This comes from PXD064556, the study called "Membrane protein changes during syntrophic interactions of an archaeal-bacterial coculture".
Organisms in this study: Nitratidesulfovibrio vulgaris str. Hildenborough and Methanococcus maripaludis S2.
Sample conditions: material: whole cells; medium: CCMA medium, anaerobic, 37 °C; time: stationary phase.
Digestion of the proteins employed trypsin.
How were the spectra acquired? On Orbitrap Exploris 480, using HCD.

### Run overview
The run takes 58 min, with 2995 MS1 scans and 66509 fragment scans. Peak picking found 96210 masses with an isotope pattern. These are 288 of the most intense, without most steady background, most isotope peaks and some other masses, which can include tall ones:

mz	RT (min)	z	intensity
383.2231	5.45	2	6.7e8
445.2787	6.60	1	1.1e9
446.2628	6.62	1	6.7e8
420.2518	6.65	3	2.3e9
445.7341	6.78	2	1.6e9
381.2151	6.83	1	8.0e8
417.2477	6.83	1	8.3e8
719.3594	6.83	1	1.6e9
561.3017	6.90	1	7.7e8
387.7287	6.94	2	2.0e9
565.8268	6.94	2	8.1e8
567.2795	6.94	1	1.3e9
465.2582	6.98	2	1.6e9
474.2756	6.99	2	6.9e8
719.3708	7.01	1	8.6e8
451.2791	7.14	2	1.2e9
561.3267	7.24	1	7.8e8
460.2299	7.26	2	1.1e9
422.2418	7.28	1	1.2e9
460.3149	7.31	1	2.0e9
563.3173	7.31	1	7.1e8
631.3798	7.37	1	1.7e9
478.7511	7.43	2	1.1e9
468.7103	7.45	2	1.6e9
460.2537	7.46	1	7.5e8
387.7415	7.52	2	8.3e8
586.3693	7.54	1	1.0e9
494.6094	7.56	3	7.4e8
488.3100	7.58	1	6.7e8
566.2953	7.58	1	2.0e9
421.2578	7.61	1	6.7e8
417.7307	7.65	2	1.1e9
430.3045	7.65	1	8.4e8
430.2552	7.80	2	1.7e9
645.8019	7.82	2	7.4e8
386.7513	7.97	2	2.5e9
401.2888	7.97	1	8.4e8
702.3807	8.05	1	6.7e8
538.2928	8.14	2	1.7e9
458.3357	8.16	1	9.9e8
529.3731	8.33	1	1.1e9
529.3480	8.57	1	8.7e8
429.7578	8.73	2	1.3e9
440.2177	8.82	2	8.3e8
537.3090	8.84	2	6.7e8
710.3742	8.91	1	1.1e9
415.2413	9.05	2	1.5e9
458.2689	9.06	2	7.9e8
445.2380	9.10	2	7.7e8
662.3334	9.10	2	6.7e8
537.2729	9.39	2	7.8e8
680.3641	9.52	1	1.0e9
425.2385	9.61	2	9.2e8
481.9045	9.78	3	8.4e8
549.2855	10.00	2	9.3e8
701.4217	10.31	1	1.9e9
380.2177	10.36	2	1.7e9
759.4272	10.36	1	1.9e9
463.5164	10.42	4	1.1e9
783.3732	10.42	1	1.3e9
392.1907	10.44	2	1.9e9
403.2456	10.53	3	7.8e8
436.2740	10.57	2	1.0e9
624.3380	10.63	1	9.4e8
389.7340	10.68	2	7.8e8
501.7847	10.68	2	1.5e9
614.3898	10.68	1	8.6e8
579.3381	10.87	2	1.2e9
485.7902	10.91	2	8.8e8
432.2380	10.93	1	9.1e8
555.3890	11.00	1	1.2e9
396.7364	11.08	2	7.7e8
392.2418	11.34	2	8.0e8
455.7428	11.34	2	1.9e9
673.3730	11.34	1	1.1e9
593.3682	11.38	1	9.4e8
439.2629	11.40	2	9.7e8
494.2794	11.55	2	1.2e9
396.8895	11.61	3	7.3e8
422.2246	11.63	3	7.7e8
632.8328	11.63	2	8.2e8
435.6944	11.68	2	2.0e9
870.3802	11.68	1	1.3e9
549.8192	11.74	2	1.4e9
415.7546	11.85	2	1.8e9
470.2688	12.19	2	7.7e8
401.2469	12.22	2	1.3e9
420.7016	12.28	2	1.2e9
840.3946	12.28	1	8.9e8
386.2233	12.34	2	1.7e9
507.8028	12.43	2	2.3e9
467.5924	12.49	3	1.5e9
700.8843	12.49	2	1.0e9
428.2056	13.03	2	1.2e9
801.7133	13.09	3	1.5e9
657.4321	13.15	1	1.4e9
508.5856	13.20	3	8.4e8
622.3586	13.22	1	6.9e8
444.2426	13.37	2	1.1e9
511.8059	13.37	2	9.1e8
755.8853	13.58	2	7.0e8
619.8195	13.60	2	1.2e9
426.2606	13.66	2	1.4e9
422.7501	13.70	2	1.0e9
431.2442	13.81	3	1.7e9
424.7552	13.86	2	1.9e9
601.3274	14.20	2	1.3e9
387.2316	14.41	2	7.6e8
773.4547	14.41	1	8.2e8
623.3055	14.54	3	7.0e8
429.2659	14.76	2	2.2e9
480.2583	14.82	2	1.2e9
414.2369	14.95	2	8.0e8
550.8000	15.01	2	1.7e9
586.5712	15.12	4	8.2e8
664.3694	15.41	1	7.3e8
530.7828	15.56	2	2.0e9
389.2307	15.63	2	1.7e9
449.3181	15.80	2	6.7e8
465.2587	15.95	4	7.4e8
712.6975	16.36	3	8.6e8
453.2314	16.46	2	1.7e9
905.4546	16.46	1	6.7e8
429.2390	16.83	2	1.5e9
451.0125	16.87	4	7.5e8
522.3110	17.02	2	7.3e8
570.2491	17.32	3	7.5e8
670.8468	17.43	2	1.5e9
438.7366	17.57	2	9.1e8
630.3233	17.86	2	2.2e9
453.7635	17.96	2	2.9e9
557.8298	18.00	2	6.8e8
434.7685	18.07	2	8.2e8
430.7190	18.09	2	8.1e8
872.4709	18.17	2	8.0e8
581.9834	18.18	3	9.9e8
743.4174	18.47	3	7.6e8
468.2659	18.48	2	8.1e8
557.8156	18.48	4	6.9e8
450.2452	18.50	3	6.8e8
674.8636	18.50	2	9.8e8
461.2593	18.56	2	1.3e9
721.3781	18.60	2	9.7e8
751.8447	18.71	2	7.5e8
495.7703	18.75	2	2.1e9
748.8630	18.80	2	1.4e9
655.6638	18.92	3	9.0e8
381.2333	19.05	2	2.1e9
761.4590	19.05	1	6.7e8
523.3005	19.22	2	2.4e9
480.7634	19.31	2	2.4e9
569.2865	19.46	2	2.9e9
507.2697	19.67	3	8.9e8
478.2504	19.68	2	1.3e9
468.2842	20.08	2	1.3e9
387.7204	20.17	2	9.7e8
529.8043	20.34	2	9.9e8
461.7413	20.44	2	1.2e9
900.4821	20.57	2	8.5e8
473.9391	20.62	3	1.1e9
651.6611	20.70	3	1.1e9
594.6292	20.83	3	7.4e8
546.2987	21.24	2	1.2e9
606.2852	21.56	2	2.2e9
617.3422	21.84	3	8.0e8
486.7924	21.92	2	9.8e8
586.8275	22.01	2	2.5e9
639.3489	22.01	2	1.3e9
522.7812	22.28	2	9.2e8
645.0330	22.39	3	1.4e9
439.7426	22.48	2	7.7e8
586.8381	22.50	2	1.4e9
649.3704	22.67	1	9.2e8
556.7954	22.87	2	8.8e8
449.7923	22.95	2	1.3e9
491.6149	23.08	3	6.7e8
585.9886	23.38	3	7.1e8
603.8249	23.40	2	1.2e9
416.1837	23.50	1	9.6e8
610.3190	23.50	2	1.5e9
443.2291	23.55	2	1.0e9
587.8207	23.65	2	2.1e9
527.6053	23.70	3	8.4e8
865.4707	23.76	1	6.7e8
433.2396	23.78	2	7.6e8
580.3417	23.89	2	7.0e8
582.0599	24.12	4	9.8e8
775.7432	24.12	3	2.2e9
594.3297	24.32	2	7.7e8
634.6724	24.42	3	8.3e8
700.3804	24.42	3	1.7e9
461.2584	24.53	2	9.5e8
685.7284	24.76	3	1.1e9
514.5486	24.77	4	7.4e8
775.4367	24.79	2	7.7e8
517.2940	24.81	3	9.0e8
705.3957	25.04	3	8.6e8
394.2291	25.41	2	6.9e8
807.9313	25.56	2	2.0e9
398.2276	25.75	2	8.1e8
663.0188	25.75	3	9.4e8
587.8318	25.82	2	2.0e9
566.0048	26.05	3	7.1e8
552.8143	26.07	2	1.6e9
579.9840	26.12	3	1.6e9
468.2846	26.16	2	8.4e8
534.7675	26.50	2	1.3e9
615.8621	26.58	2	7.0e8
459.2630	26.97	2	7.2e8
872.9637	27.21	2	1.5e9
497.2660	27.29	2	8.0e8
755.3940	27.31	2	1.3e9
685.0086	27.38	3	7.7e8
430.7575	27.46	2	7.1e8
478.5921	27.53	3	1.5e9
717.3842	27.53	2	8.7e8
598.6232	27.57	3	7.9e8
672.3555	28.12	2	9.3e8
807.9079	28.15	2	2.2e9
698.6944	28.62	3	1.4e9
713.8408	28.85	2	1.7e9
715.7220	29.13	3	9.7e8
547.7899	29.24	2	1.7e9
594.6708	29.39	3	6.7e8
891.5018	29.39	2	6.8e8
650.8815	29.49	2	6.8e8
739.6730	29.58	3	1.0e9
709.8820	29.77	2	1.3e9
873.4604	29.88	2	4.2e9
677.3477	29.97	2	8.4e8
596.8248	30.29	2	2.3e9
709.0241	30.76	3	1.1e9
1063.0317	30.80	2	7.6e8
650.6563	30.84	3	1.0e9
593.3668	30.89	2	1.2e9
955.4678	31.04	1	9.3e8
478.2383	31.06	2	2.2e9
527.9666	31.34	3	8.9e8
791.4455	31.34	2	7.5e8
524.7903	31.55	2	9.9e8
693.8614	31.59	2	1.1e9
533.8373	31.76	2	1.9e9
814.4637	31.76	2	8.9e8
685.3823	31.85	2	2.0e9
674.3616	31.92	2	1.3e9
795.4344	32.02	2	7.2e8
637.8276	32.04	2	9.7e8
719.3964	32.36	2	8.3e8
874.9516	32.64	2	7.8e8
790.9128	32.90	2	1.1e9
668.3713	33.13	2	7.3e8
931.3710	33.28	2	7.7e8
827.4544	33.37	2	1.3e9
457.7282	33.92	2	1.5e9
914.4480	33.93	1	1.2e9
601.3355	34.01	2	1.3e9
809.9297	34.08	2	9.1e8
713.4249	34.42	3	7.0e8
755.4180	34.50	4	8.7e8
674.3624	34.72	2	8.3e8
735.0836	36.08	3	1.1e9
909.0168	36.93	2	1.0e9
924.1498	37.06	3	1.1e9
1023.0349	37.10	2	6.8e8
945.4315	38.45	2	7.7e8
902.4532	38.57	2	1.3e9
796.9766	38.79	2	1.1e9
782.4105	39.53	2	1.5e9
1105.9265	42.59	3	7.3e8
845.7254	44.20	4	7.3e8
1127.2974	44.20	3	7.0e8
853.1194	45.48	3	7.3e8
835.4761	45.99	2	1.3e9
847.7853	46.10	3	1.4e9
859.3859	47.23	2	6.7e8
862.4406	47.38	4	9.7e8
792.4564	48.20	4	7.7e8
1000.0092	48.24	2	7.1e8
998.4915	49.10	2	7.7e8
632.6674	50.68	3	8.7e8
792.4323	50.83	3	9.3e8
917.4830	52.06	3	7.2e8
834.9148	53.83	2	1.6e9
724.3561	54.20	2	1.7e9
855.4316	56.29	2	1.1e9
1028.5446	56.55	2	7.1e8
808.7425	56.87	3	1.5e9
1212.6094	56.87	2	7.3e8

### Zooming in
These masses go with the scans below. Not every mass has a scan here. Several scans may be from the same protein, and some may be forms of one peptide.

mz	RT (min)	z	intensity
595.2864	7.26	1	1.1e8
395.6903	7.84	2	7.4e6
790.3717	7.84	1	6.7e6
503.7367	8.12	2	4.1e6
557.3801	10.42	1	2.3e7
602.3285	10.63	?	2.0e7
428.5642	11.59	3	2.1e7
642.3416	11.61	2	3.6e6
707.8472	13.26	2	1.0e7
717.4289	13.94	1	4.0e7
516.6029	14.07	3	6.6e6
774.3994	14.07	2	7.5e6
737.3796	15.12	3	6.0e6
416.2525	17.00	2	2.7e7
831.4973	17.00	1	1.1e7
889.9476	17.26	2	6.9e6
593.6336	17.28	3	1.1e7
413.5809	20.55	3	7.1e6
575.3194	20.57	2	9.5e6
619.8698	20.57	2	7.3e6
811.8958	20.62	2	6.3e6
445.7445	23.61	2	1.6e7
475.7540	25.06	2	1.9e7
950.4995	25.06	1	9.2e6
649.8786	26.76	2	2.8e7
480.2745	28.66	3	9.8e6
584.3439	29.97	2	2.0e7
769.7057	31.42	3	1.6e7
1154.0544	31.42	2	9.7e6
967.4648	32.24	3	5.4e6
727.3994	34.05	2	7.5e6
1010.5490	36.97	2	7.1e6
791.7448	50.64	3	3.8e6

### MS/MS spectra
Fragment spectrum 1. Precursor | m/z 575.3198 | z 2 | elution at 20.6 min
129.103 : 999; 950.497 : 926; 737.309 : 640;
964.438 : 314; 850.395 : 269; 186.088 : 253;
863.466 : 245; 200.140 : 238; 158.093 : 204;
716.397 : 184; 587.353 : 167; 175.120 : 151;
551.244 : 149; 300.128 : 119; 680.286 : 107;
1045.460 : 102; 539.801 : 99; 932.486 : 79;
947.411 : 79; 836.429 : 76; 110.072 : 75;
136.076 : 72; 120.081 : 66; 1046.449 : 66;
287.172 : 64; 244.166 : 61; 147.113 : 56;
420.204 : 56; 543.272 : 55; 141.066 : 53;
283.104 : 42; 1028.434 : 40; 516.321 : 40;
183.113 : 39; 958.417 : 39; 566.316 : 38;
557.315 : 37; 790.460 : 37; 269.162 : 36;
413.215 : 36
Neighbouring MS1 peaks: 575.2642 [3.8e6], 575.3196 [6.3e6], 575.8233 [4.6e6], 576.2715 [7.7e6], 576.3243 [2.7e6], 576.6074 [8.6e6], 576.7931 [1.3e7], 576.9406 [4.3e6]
Labelled peaks: 175.120 -> y1, 516.321 -> y4, 587.353 -> y5, 716.397 -> y6, 863.466 -> y7, 950.497 -> y8, 539.801 -> y9++, 200.140 -> b2, 287.172 -> b3, 158.093 -> y1-NH3, 932.486 -> y8-H2O, 183.113 -> b2-NH3, 269.162 -> b3-H2O, 566.316 -> p-H2O++, 120.081 -> imm. F
Best hit: AKSFEAVLER (99%)
Likely interfering peptide: NANLGEMMNR, charge 2, m/z 575.26; its peaks: 186.088 -> b2, 413.215 -> b4, 420.204 -> y3, 551.244 -> y4, 680.286 -> y5, 737.309 -> y6, 850.395 -> y7, 964.438 -> y8

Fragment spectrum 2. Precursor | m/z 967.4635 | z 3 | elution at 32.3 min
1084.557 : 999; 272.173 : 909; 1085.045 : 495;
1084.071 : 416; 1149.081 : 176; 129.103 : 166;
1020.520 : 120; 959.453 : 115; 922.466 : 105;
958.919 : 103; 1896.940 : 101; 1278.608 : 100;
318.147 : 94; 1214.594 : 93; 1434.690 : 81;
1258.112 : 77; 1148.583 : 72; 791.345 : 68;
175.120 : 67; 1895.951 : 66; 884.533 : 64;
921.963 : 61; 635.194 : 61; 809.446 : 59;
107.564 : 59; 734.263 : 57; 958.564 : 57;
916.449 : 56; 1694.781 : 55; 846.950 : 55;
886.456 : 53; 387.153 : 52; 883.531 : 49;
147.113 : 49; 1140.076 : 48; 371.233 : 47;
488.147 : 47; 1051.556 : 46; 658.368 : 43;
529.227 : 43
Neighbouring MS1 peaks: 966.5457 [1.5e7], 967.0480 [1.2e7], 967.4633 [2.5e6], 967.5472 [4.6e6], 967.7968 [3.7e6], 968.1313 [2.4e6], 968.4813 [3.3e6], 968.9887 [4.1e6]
Labelled peaks: 175.120 -> y1, 272.173 -> y2, 886.456 -> y7, 921.963 -> y16++, 1148.583 -> y20++, 387.153 -> b4, 734.263 -> b7, 1140.076 -> y20-NH3++, 922.466 -> y16++ M+1, 1149.081 -> y20++ M+1
Best hit: VDGDSMEPNIMNGDVVLIDQSQRDPR (90%)

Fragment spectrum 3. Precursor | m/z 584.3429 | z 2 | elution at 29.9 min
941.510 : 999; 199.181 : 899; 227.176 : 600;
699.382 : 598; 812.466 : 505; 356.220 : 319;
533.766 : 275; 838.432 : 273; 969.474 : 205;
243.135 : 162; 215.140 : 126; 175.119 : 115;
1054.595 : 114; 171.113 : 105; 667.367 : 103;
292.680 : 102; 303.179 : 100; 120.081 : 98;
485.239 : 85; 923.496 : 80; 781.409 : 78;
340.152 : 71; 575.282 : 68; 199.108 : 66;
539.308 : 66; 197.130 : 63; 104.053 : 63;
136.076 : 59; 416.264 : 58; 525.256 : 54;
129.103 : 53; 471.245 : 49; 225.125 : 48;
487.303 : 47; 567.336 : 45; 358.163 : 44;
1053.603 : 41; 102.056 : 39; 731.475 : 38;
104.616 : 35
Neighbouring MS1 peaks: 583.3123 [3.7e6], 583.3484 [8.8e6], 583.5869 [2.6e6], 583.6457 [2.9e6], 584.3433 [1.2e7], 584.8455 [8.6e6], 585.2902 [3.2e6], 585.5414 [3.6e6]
Labelled peaks: 175.119 -> y1, 303.179 -> y3, 416.264 -> y4, 487.303 -> y5, 292.680 -> y6++, 699.382 -> y7, 812.466 -> y8, 941.510 -> y9, 1054.595 -> y10, 227.176 -> b2, 356.220 -> b3, 923.496 -> y9-H2O, 199.181 -> a2, 171.113 -> internal LG, 215.140 -> internal LE-CO, 225.125 -> internal LE-H2O, 243.135 -> internal LE, 340.152 -> internal EID-H2O, 358.163 -> internal EID, 471.245 -> internal LEID, 102.056 -> imm. E
Best hit: LLEIDPALGAR (99%)

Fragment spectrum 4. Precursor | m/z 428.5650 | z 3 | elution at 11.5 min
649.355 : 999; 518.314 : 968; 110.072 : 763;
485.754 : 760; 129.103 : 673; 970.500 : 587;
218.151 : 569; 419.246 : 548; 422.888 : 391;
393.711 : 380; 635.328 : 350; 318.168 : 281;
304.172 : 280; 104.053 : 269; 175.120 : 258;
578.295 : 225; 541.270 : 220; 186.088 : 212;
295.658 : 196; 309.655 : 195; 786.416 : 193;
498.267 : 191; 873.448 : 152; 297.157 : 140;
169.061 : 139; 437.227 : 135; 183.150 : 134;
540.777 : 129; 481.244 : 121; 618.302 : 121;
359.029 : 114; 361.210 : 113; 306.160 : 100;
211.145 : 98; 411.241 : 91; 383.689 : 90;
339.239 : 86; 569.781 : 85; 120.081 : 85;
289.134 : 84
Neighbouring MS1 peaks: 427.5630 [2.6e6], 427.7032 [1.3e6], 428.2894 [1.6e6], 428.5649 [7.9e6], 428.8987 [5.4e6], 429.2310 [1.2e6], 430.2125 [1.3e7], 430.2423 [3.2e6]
Labelled peaks: 175.120 -> y1, 306.160 -> y2, 419.246 -> y3, 518.314 -> y4, 649.355 -> y5, 786.416 -> y6, 393.711 -> y6++, 873.448 -> y7, 437.227 -> y7++, 970.500 -> y8, 485.754 -> y8++, 578.295 -> y10++, 411.241 -> b4, 498.267 -> b5, 635.328 -> b6, 318.168 -> b6++, 383.689 -> b7++, 289.134 -> y2-NH3, 540.777 -> y9-H2O++, 541.270 -> y9-NH3++, 569.781 -> y10-NH3++, 297.157 -> b3-NH3, 481.244 -> b5-NH3, 618.302 -> b6-NH3, 309.655 -> b6-NH3++, 422.888 -> p-NH3+++, 186.088 -> internal GQ, 104.053 -> imm. M, 110.072 -> imm. H
Best hit: KGQPSHMVLMR (99%)

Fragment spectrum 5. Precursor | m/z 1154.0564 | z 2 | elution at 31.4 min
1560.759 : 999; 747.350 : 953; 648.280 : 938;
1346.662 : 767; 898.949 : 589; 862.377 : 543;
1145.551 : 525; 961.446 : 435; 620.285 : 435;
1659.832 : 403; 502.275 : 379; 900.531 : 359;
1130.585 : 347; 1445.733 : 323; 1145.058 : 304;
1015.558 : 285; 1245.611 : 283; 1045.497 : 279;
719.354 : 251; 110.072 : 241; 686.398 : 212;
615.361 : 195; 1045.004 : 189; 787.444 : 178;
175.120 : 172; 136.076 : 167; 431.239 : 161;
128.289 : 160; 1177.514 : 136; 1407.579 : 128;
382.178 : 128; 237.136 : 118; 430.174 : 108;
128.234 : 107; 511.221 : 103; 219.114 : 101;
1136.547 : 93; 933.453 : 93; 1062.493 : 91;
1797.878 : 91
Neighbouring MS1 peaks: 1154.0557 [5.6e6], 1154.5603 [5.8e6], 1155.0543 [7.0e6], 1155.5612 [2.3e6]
Labelled peaks: 175.120 -> y1, 431.239 -> y3, 502.275 -> y4, 615.361 -> y5, 686.398 -> y6, 787.444 -> y7, 900.531 -> y8, 1015.558 -> y9, 1130.585 -> y10, 1245.611 -> y11, 1346.662 -> y12, 1445.733 -> y13, 1560.759 -> y14, 1659.832 -> y15, 898.949 -> y16++, 1045.004 -> y18++, 219.114 -> b2, 382.178 -> b3, 511.221 -> b4, 648.280 -> b5, 747.350 -> b6, 862.377 -> b7, 961.446 -> b8, 1062.493 -> b9, 1177.514 -> b10, 1407.579 -> b12, 620.285 -> a5, 719.354 -> a6, 933.453 -> a8, 1145.058 -> p-H2O++, 1145.551 -> p-NH3++, 237.136 -> internal HV, 430.174 -> internal YEH, 110.072 -> imm. H, 136.076 -> imm. Y, 1045.497 -> y18++ M+1
Best hit: AFYEHVDVTDDDLTALAQQR (99%)

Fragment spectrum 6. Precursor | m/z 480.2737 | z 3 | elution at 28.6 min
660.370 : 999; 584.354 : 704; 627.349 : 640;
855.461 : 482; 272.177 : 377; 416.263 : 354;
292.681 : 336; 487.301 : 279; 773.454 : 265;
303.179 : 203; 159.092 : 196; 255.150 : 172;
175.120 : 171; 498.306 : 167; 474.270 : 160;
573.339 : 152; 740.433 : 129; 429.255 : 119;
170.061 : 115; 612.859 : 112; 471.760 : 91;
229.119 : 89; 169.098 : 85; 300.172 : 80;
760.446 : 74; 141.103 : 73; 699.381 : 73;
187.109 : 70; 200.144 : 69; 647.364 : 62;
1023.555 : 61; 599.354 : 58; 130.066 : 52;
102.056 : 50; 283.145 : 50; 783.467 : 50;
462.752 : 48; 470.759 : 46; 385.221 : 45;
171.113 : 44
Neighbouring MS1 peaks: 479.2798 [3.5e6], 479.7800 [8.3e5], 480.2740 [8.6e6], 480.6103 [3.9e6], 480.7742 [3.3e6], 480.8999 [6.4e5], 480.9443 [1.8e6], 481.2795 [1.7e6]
Compared with scan 3, the neutral mass is about 271.13 Da heavier. The peaks in common include scan 3's y1, y3, y4, y5, y6++ and y7. Moved by the same mass: scan 3's b2 to 498.306 (b4 here), b3 to 627.349 (b5 here).
Labelled peaks: 175.120 -> y1, 303.179 -> y3, 416.263 -> y4, 487.301 -> y5, 584.354 -> y6, 292.681 -> y6++, 699.381 -> y7, 385.221 -> b3, 498.306 -> b4, 627.349 -> b5, 740.433 -> b6, 855.461 -> b7, 1023.555 -> b9, 599.354 -> a5, 474.270 -> p-H2O+++, 141.103 -> internal PA-CO, 169.098 -> internal PA, 171.113 -> internal LG, 229.119 -> internal ID, 102.056 -> imm. E
Best hit: DRLLEIDPALGAR (99%)

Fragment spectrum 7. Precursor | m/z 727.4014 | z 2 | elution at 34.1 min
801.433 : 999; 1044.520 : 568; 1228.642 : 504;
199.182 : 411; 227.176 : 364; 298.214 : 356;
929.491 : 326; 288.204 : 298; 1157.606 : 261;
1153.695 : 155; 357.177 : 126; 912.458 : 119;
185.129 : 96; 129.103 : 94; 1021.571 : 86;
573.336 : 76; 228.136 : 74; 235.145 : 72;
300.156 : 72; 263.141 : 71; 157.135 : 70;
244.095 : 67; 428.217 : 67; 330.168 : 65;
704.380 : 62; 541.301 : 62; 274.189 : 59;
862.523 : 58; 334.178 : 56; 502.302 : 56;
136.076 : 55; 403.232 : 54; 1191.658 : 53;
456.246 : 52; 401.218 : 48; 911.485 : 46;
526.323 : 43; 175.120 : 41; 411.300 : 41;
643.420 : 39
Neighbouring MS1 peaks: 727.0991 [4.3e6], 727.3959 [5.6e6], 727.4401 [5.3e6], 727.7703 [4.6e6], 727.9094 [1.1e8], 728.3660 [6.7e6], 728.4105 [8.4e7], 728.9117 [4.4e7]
Labelled peaks: 1021.571 -> y9, 1191.658 -> y11, 263.141 -> b2, 334.178 -> b3, 129.103 -> y1-H2O, 235.145 -> a2, 136.076 -> imm. Y
Best hit: VYAVGVEDVVYLK (90%)
Likely interfering peptide: LIALDQPMAVDLR, charge 2, m/z 727.90; its peaks: 175.120 -> y1, 227.176 -> b2, 288.204 -> y2, 298.214 -> b3, 403.232 -> y3, 411.300 -> b4, 502.302 -> y4, 526.323 -> b5, 573.336 -> y5, 704.380 -> y6, 801.433 -> y7, 929.491 -> y8, 1044.520 -> y9, 1228.642 -> y11

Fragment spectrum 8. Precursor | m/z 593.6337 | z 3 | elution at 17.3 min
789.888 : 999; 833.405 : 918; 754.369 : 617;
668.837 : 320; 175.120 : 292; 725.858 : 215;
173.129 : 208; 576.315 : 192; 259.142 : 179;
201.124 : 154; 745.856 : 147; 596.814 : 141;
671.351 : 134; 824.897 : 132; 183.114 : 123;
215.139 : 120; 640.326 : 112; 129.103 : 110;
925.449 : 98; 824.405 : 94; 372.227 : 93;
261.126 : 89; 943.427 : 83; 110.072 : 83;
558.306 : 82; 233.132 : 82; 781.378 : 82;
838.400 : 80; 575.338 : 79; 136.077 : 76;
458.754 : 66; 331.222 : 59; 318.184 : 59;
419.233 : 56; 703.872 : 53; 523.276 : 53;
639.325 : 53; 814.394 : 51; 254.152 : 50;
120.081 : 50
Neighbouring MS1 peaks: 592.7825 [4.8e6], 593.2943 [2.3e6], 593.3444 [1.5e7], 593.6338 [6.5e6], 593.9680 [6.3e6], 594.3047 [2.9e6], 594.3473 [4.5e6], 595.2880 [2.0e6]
Labelled peaks: 175.120 -> y1, 331.222 -> y2, 458.754 -> y8++, 523.276 -> y9++, 596.814 -> y10++, 640.326 -> y11++, 668.837 -> y12++, 725.858 -> y13++, 754.369 -> y14++, 789.888 -> y15++, 833.405 -> y16++, 201.124 -> b2, 745.856 -> y14-NH3++, 781.378 -> y15-NH3++, 824.405 -> y16-H2O++, 824.897 -> y16-NH3++, 183.114 -> b2-H2O, 254.152 -> b3-H2O, 173.129 -> a2, 120.081 -> imm. F
Best hit: LSAGNGSFETGANIERR (99%)

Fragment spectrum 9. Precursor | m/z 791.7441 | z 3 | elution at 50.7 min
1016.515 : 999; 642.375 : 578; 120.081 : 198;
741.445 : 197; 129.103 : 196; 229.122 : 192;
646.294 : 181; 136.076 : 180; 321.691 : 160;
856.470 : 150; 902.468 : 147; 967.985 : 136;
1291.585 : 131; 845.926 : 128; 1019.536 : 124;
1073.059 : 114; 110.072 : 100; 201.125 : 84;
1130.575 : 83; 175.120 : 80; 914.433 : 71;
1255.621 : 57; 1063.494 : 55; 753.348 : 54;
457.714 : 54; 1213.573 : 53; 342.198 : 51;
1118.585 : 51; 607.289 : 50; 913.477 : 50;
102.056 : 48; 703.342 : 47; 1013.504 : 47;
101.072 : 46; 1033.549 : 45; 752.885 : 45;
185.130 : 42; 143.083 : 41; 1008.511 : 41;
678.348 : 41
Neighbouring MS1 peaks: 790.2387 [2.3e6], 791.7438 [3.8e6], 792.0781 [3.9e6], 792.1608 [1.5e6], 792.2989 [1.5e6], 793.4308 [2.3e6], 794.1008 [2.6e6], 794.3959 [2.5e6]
Labelled peaks: 175.120 -> y1, 642.375 -> y5, 321.691 -> y5++, 741.445 -> y6, 856.470 -> y7, 1019.536 -> y8, 752.885 -> y12++, 845.926 -> y13++, 902.468 -> y14++, 967.985 -> y15++, 1016.515 -> y16++, 1073.059 -> y17++, 1130.575 -> y18++, 229.122 -> b2, 1255.621 -> b10, 201.125 -> a2, 136.076 -> imm. Y
Best hit: LDLPMIWRDDVYDVPAWLR (99%)

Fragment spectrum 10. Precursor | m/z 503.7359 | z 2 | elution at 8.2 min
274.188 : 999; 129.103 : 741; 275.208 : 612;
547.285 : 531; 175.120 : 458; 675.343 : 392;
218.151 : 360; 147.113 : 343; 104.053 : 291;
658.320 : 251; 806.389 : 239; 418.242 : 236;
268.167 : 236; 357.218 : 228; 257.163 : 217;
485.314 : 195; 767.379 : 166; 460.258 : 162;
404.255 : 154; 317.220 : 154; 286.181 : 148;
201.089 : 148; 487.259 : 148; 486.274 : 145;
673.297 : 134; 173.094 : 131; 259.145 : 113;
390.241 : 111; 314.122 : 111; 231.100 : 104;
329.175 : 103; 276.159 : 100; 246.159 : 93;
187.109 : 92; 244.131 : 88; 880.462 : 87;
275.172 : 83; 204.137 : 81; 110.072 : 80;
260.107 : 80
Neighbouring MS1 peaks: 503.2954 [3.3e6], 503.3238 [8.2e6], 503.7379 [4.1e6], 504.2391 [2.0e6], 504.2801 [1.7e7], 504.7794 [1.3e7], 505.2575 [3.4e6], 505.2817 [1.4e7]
Labelled peaks: 175.120 -> y1, 246.159 -> y2, 418.242 -> y4, 547.285 -> y5, 675.343 -> y6, 806.389 -> y7, 201.089 -> b2, 658.320 -> y6-NH3, 329.175 -> y6-H2O++, 314.122 -> b3-H2O, 173.094 -> a2, 244.131 -> internal TAA, 104.053 -> imm. M
Best hit: EAMQETAAR (99%)

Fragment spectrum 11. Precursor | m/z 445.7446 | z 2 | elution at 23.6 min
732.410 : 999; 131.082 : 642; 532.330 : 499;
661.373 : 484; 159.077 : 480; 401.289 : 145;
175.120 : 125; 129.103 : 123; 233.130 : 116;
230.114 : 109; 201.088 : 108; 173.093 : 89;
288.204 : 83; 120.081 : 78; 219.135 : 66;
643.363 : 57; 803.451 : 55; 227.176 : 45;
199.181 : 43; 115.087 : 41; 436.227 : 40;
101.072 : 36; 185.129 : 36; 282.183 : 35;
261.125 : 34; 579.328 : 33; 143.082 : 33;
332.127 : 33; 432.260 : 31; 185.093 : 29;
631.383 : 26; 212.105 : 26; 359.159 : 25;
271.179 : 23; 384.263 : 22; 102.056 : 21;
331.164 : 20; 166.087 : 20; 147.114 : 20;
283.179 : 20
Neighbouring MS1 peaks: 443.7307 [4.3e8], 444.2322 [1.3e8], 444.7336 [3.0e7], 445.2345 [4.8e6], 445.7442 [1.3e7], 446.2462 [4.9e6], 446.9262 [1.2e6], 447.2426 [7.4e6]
Labelled peaks: 175.120 -> y1, 288.204 -> y2, 401.289 -> y3, 532.330 -> y4, 661.373 -> y5, 732.410 -> y6, 803.451 -> y7, 159.077 -> b2, 230.114 -> b3, 359.159 -> b4, 271.179 -> y2-NH3, 384.263 -> y3-NH3, 643.363 -> y5-H2O, 212.105 -> b3-H2O, 131.082 -> a2, 331.164 -> a4, 115.087 -> internal AA-CO, 143.082 -> internal AA, 173.093 -> internal AE-CO, 199.181 -> internal LL-CO, 201.088 -> internal AE, 227.176 -> internal LL, 332.127 -> internal AEM, 102.056 -> imm. E
Best hit: SAAEMLLR (99%)

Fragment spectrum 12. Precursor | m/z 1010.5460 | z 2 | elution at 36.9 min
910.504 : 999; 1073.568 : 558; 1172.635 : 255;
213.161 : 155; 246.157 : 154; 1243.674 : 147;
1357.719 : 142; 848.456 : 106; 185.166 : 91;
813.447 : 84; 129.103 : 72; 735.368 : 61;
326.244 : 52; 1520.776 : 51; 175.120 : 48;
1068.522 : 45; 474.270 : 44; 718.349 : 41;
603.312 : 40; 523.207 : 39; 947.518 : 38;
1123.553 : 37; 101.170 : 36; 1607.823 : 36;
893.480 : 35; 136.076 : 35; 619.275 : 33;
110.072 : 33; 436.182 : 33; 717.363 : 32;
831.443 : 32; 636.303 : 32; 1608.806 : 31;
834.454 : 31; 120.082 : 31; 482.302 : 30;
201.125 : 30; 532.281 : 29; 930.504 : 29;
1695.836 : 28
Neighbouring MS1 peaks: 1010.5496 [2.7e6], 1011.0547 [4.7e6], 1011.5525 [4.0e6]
Labelled peaks: 175.120 -> y1, 246.157 -> y2, 474.270 -> y4, 603.312 -> y5, 813.447 -> y7, 910.504 -> y8, 1073.568 -> y9, 1172.635 -> y10, 1243.674 -> y11, 1357.719 -> y12, 1520.776 -> y13, 1607.823 -> y14, 213.161 -> b2, 326.244 -> b3, 848.456 -> b8, 947.518 -> b9, 893.480 -> y8-NH3, 482.302 -> b5-H2O, 930.504 -> b9-NH3, 185.166 -> a2, 201.125 -> internal LS, 436.182 -> internal SYNA, 136.076 -> imm. Y
Best hit: IVLSSYNAVYPPLEIDAR (99%)

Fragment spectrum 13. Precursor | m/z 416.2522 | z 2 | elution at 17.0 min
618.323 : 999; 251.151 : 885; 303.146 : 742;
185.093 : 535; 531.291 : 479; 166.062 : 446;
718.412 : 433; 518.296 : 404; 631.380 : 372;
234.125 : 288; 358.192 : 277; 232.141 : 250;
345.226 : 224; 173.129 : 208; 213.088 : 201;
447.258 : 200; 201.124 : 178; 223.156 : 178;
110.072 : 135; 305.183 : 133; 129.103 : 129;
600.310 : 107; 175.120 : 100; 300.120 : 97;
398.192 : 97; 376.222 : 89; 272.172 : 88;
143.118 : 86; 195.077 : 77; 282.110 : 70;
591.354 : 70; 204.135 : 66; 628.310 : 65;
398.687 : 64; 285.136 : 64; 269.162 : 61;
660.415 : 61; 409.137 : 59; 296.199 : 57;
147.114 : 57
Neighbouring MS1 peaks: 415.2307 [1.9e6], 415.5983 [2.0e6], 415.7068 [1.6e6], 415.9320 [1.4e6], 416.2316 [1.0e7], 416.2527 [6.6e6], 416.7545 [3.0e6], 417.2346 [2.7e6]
Labelled peaks: 147.114 -> y1, 204.135 -> y2, 305.183 -> y3, 376.222 -> y4, 447.258 -> y5, 518.296 -> y6, 631.380 -> y7, 718.412 -> y8, 201.124 -> b2, 129.103 -> y1-H2O, 296.199 -> b3-H2O, 173.129 -> a2
Best hit: LSLAAATGK (99%)

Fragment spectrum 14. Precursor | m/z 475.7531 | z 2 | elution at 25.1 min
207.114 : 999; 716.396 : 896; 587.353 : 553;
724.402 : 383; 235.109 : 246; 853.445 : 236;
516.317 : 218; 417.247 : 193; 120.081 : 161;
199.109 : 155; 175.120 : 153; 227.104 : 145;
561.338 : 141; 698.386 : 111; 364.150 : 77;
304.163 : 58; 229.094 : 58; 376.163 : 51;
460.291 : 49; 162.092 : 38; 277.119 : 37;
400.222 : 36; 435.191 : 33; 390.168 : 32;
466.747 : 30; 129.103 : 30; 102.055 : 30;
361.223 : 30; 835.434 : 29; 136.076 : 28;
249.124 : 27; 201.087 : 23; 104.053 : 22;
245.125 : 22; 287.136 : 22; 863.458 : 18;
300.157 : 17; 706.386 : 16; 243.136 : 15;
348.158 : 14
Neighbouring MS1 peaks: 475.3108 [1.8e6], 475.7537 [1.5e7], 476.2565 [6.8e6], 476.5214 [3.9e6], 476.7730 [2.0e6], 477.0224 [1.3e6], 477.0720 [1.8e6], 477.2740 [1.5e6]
Against scan 1, this peptide measures about 199.13 Da lighter. The peaks in common include scan 1's y1, y4, y5, y6 and y7.
Labelled peaks: 175.120 -> y1, 304.163 -> y2, 417.247 -> y3, 516.317 -> y4, 587.353 -> y5, 716.396 -> y6, 863.458 -> y7, 235.109 -> b2, 364.150 -> b3, 435.191 -> b4, 287.136 -> y2-NH3, 400.222 -> y3-NH3, 698.386 -> y6-H2O, 207.114 -> a2, 466.747 -> p-H2O++, 201.087 -> internal EA, 243.136 -> internal LE, 249.124 -> internal FE-CO, 277.119 -> internal FE, 300.157 -> internal EAV, 348.158 -> internal FEA, 102.055 -> imm. E, 120.081 -> imm. F
Best hit: SFEAVLER (99%)

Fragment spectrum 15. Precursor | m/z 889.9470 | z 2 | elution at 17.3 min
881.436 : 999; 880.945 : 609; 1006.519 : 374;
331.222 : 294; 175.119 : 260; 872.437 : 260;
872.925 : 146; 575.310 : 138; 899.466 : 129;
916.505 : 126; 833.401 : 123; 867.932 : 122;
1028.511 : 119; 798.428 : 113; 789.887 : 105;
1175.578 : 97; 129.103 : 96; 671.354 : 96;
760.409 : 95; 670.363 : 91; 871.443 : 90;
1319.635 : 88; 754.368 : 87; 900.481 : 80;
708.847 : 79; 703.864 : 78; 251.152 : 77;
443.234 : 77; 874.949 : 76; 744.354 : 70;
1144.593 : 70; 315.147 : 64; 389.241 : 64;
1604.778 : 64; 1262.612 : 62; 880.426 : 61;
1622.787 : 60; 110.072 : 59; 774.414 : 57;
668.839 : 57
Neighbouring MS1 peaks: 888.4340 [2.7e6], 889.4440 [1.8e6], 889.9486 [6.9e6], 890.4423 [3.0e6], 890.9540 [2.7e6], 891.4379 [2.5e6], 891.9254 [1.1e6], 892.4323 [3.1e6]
The same neutral mass as scan 8, at another charge and at about the same time. Shared peaks include scan 8's y1, y2, y12++, y14++, y15++ and y16++.
Labelled peaks: 175.119 -> y1, 331.222 -> y2, 916.505 -> y8, 668.839 -> y12++, 754.368 -> y14++, 789.887 -> y15++, 833.401 -> y16++, 1319.635 -> b14, 1604.778 -> b16, 443.234 -> y3-NH3, 670.363 -> y5-NH3, 798.428 -> y7-NH3, 899.466 -> y8-NH3, 1028.511 -> y9-NH3, 1175.578 -> y10-NH3, 1262.612 -> y11-NH3, 880.945 -> p-H2O++, 881.436 -> p-NH3++
Best hit: LSAGNGSFETGANIERR (99%)

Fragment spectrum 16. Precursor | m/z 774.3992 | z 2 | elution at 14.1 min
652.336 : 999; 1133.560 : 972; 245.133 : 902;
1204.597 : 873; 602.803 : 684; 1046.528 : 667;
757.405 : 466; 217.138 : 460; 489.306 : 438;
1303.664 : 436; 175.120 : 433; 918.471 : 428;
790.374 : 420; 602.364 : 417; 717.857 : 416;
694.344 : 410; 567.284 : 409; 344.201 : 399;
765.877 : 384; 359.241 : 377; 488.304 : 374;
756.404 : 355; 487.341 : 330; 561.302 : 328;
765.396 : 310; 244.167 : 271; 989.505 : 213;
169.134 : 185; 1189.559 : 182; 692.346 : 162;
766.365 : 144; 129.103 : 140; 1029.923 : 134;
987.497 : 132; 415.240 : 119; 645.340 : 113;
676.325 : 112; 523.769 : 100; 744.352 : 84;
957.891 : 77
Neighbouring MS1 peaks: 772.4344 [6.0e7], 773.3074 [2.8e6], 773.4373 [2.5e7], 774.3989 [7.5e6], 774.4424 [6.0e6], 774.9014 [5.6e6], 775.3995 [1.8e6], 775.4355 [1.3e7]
Labelled peaks: 175.120 -> y1, 359.241 -> y3, 561.302 -> y5, 676.325 -> y6, 790.374 -> y7, 918.471 -> y8, 989.505 -> y9, 1046.528 -> y10, 523.769 -> y10++, 1133.560 -> y11, 567.284 -> y11++, 1204.597 -> y12, 602.803 -> y12++, 1303.664 -> y13, 652.336 -> y13++, 717.857 -> y14++, 245.133 -> b2, 344.201 -> b3, 415.240 -> b4, 987.497 -> b10, 1189.559 -> b12, 217.138 -> a2, 765.396 -> p-H2O++
Best hit: LMVASGAKNDSDLAR (99%)

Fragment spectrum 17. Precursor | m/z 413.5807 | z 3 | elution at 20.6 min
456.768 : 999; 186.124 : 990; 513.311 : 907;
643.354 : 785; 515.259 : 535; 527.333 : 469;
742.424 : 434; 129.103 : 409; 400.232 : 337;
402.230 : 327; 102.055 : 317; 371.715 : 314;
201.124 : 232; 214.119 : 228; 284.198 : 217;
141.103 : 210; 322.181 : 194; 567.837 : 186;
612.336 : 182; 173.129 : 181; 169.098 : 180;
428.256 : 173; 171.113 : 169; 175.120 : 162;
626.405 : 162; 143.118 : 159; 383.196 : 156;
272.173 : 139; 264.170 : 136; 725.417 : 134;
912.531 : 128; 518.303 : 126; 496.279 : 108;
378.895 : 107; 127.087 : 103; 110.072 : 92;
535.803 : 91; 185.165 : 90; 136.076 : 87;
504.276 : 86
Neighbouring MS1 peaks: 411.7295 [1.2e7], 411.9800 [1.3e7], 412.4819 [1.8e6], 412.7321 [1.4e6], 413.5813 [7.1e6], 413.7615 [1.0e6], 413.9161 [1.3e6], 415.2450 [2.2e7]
Labelled peaks: 175.120 -> y1, 272.173 -> y2, 400.232 -> y3, 515.259 -> y4, 643.354 -> y5, 322.181 -> y5++, 742.424 -> y6, 371.715 -> y6++, 428.256 -> y7++, 912.531 -> y8, 456.768 -> y8++, 513.311 -> y9++, 214.119 -> b2, 186.124 -> a2, 143.118 -> internal LG-CO, 171.113 -> internal LG, 284.198 -> internal LGL
Best hit: NVLGLVKDQPR (99%)

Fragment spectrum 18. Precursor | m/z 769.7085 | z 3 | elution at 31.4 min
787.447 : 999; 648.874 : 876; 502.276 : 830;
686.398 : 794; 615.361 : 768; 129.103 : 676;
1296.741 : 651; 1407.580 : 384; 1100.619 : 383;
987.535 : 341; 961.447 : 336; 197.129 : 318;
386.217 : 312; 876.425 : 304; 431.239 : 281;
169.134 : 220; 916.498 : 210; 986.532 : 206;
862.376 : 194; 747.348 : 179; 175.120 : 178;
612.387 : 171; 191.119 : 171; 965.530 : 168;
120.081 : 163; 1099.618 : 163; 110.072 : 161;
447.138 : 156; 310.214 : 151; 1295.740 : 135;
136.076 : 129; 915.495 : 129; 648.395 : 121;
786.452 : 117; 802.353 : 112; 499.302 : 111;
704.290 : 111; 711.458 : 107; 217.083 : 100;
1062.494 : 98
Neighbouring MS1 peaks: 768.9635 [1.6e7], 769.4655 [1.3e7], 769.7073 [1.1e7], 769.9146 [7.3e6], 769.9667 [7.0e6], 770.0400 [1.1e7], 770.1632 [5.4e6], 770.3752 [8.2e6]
The same neutral mass as scan 5, in a different charge state and at about the same time. Shared peaks include that scan's b9, b12, y1, y3, y4, y5, y6 and y7.
Labelled peaks: 175.120 -> y1, 431.239 -> y3, 502.276 -> y4, 615.361 -> y5, 686.398 -> y6, 787.447 -> y7, 747.348 -> b6, 862.376 -> b7, 961.447 -> b8, 1062.494 -> b9, 1407.580 -> b12, 704.290 -> b12++, 802.353 -> b14-H2O++, 191.119 -> a2, 217.083 -> internal TD, 447.138 -> internal TDDD, 110.072 -> imm. H, 120.081 -> imm. F, 136.076 -> imm. Y
Best hit: AFYEHVDVTDDDLTALAQQR (99%)
Likely interfering peptide: KIPVLAEAQEVIAR, charge 2, m/z 768.96; its peaks: 786.452 -> y7, 915.495 -> y8, 986.532 -> y9, 1099.618 -> y10, 1295.740 -> y12

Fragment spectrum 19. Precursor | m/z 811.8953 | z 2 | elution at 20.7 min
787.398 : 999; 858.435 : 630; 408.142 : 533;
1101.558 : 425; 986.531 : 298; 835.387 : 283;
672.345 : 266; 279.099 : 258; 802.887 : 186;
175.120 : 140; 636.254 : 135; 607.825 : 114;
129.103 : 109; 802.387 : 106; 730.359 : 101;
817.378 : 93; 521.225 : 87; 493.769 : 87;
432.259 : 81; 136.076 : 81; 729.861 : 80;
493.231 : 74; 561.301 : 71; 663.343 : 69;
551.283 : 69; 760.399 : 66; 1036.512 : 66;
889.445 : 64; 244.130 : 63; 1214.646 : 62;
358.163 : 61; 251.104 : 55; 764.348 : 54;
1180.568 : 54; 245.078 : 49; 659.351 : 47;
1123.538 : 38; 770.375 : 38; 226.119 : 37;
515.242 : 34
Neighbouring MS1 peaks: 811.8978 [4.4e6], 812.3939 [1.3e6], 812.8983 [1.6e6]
Labelled peaks: 175.120 -> y1, 659.351 -> y6, 760.399 -> y7, 889.445 -> y8, 1036.512 -> y9, 1123.538 -> y10, 1180.568 -> y11, 802.887 -> p-H2O++
Best hit: LSAGNGSFETGANIER (90%)

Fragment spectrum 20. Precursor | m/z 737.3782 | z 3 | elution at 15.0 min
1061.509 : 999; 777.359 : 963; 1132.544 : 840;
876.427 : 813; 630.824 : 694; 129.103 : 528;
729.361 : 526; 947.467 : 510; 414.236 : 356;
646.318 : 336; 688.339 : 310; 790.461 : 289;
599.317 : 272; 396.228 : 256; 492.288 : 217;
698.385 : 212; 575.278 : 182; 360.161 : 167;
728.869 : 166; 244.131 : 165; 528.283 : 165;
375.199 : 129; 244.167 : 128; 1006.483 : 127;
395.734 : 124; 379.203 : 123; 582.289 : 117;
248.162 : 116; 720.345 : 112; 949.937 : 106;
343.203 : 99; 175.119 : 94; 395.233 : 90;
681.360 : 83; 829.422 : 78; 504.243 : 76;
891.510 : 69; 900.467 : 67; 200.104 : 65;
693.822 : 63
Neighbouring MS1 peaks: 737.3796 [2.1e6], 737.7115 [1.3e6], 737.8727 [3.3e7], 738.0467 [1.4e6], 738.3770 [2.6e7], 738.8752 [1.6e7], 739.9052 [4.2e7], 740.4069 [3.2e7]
Labelled peaks: 790.461 -> y8, 395.734 -> y8++, 891.510 -> y9, 1006.483 -> y19++, 129.103 -> y1-H2O, 947.467 -> y18-NH3++
Best hit: VVTKSESAQEEMTPPLAHAGK (60%)
Likely interfering peptide: VDKANAVMAAEAER, charge 2, m/z 737.88; its peaks: 175.119 -> y1, 375.199 -> y3, 414.236 -> b4, 504.243 -> y4, 575.278 -> y5, 599.317 -> b6, 646.318 -> y6, 698.385 -> b7, 777.359 -> y7, 829.422 -> b8, 876.427 -> y8, 900.467 -> b9, 1061.509 -> y10, 1132.544 -> y11

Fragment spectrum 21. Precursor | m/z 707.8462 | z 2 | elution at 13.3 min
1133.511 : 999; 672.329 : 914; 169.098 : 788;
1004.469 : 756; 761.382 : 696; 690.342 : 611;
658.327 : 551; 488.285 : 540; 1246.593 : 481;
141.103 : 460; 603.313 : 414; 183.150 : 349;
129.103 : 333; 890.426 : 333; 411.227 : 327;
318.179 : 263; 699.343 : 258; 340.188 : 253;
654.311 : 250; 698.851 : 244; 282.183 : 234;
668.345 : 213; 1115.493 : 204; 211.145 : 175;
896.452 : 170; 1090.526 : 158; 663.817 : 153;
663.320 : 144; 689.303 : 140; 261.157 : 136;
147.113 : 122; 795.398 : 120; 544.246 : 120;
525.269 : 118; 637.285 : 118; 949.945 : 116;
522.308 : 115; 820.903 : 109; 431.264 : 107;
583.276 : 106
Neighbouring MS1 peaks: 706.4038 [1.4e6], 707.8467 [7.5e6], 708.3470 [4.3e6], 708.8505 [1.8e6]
Labelled peaks: no assignments
Best hit: no confident match
Several fragments fit a peptide of similar m/z: APIENEASNGLGNK, charge 2, m/z 707.36; its peaks: 147.113 -> y1, 169.098 -> b2, 261.157 -> y2, 282.183 -> b3, 318.179 -> y3, 411.227 -> b4, 431.264 -> y4, 488.285 -> y5, 525.269 -> b5, 654.311 -> b6

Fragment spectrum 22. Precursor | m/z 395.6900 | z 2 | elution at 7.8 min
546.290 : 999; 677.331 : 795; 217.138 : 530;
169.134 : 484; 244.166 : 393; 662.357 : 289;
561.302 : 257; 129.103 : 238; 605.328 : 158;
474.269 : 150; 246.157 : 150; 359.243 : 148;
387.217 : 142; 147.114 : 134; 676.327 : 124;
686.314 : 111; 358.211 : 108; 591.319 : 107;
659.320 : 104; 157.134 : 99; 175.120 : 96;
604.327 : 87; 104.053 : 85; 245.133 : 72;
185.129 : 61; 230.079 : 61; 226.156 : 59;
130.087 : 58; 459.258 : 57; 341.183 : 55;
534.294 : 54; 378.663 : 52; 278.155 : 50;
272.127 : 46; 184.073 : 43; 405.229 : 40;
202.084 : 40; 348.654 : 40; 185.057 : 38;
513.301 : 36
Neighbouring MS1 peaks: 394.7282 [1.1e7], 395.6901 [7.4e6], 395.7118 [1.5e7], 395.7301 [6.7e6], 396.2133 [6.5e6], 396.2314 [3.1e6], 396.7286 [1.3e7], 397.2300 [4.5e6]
Relative to scan 16, the neutral mass is about 757.42 Da lighter. The peaks in common include scan 16's y1, y3, y5 and y6. Shifted by that mass: scan 16's b10 to 230.079 (b2 here).
Labelled peaks: 175.120 -> y1, 246.157 -> y2, 359.243 -> y3, 474.269 -> y4, 561.302 -> y5, 676.327 -> y6, 230.079 -> b2, 202.084 -> a2
Best hit: NDSDLAR (99%)
Likely interfering peptide: IMSTNPK, charge 2, m/z 395.71; its peaks: 147.114 -> y1, 244.166 -> y2, 245.133 -> b2, 358.211 -> y3, 459.258 -> y4, 546.290 -> y5, 677.331 -> y6

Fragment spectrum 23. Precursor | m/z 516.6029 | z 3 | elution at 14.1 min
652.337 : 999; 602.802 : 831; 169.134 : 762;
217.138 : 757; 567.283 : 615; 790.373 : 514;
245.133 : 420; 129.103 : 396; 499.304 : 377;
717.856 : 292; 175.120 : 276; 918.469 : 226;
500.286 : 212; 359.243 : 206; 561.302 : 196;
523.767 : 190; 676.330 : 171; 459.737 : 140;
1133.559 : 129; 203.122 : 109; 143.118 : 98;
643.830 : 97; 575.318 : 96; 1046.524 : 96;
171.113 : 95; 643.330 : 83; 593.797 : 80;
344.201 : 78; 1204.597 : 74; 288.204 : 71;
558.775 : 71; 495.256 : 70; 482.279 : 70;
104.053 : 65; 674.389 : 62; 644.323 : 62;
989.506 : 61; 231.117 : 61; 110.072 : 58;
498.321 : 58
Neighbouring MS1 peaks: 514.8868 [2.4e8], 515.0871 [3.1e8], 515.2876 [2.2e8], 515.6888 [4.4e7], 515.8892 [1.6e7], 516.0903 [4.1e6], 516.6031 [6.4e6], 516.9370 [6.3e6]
Same neutral mass as scan 16, at another charge and at about the same time. The peaks in common include that scan's y10, y10++, y11, y11++, y12, y12++, y13++ and y14++.
Labelled peaks: 175.120 -> y1, 359.243 -> y3, 561.302 -> y5, 676.330 -> y6, 790.373 -> y7, 918.469 -> y8, 459.737 -> y8++, 989.506 -> y9, 495.256 -> y9++, 1046.524 -> y10, 523.767 -> y10++, 1133.559 -> y11, 567.283 -> y11++, 1204.597 -> y12, 602.802 -> y12++, 652.337 -> y13++, 717.856 -> y14++, 245.133 -> b2, 344.201 -> b3, 558.775 -> y11-NH3++, 593.797 -> y12-H2O++, 643.330 -> y13-H2O++, 217.138 -> a2, 143.118 -> internal VA-CO, 171.113 -> internal VA, 203.122 -> internal MV-CO, 231.117 -> internal MV, 104.053 -> imm. M, 643.830 -> y13-H2O++ M+1
Best hit: LMVASGAKNDSDLAR (99%)

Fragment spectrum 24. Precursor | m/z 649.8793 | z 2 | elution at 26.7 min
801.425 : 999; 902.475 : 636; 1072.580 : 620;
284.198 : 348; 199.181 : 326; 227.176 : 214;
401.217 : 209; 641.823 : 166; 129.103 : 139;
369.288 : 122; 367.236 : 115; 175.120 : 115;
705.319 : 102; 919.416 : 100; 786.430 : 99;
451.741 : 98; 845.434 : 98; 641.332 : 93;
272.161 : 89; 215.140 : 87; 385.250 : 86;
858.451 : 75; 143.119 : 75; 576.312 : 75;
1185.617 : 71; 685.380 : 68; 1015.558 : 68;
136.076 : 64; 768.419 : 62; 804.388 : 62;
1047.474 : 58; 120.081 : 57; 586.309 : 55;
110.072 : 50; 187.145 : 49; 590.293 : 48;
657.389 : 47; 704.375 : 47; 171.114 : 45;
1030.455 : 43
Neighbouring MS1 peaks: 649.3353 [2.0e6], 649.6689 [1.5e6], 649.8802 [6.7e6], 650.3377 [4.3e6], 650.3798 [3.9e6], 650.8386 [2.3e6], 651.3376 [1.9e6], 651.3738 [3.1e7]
Labelled peaks: 175.120 -> y1, 576.312 -> y6, 704.375 -> y7, 801.425 -> y8, 401.217 -> y8++, 902.475 -> y9, 451.741 -> y9++, 1015.558 -> y10, 1072.580 -> y11, 227.176 -> b2, 284.198 -> b3, 199.181 -> a2, 143.119 -> internal LG-CO, 171.114 -> internal LG, 187.145 -> internal IT-CO, 215.140 -> internal IT, 272.161 -> internal GIT
Best hit: ILGITPQSVSGAR (99%)

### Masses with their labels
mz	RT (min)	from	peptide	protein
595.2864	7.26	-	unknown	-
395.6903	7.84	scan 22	NDSDLAR	Peptidase, S24 family (Q728B8)
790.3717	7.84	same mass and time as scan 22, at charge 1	NDSDLAR	Peptidase, S24 family (Q728B8)
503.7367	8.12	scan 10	EAMQETAAR	queH
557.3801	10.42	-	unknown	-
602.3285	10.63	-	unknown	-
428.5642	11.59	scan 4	KGQPSHMVLMR	Peptidase, S24 family (Q728B8)
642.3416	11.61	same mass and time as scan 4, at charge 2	KGQPSHMVLMR	Peptidase, S24 family (Q728B8)
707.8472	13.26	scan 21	unknown	-
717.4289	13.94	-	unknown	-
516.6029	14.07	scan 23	LMVASGAKNDSDLAR	Peptidase, S24 family (Q728B8)
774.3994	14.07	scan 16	LMVASGAKNDSDLAR	Peptidase, S24 family (Q728B8)
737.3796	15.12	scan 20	VVTKSESAQEEMTPPLAHAGK (uncertain)	Peptidase, S24 family (Q728B8), if the peptide is right
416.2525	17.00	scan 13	LSLAAATGK	DUF748 domain-containing protein (Q72DG8)
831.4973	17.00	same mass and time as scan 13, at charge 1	LSLAAATGK	DUF748 domain-containing protein (Q72DG8)
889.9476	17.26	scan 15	LSAGNGSFETGANIERR	Peptidase, S24 family (Q728B8)
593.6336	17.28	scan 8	LSAGNGSFETGANIERR	Peptidase, S24 family (Q728B8)
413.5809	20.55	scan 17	NVLGLVKDQPR	DUF748 domain-containing protein (Q72DG8)
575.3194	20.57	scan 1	AKSFEAVLER	Peptidase, S24 family (Q728B8)
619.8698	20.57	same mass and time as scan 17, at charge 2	NVLGLVKDQPR	DUF748 domain-containing protein (Q72DG8)
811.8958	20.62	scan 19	LSAGNGSFETGANIER	Peptidase, S24 family (Q728B8)
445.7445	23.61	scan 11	SAAEMLLR	DUF748 domain-containing protein (Q72DG8)
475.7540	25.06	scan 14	SFEAVLER	Peptidase, S24 family (Q728B8)
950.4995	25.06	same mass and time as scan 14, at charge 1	SFEAVLER	Peptidase, S24 family (Q728B8)
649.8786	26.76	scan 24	ILGITPQSVSGAR	Peptidase, S24 family (Q728B8)
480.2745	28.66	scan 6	DRLLEIDPALGAR	DUF748 domain-containing protein (Q72DG8)
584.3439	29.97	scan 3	LLEIDPALGAR	DUF748 domain-containing protein (Q72DG8)
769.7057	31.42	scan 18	AFYEHVDVTDDDLTALAQQR	DUF748 domain-containing protein (Q72DG8)
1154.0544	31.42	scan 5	AFYEHVDVTDDDLTALAQQR	DUF748 domain-containing protein (Q72DG8)
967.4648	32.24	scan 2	VDGDSMEPNIMNGDVVLIDQSQRDPR	Peptidase, S24 family (Q728B8)
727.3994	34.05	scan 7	VYAVGVEDVVYLK	Peptidase, S24 family (Q728B8)
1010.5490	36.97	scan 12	IVLSSYNAVYPPLEIDAR	Peptidase, S24 family (Q728B8)
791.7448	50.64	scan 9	LDLPMIWRDDVYDVPAWLR	queH

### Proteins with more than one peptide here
- Scans 1, 2, 4, 7, 8, 12, 14, 15, 16, 19, 22, 23 and 24: 11 peptides of Peptidase, S24 family (DVU_2686, Q728B8, Nitratidesulfovibrio vulgaris). These scans cover residues 4-41, 134-150, 161-197, 201-213 and 222-239 of its 260 residues. Scan 20 may belong here too.
- Scans 3, 5, 6, 11, 13, 17 and 18: 6 peptides of DUF748 domain-containing protein (DVU_0961, Q72DG8, Nitratidesulfovibrio vulgaris). These scans cover residues 1282-1292, 1298-1317, 1323-1344 and 1347-1354 of its 1354 residues.
- Scans 9 and 10: 2 peptides of Epoxyqueuosine reductase QueH (queH, Q726Q0, Nitratidesulfovibrio vulgaris). These scans cover residues 48-75 of its 217 residues.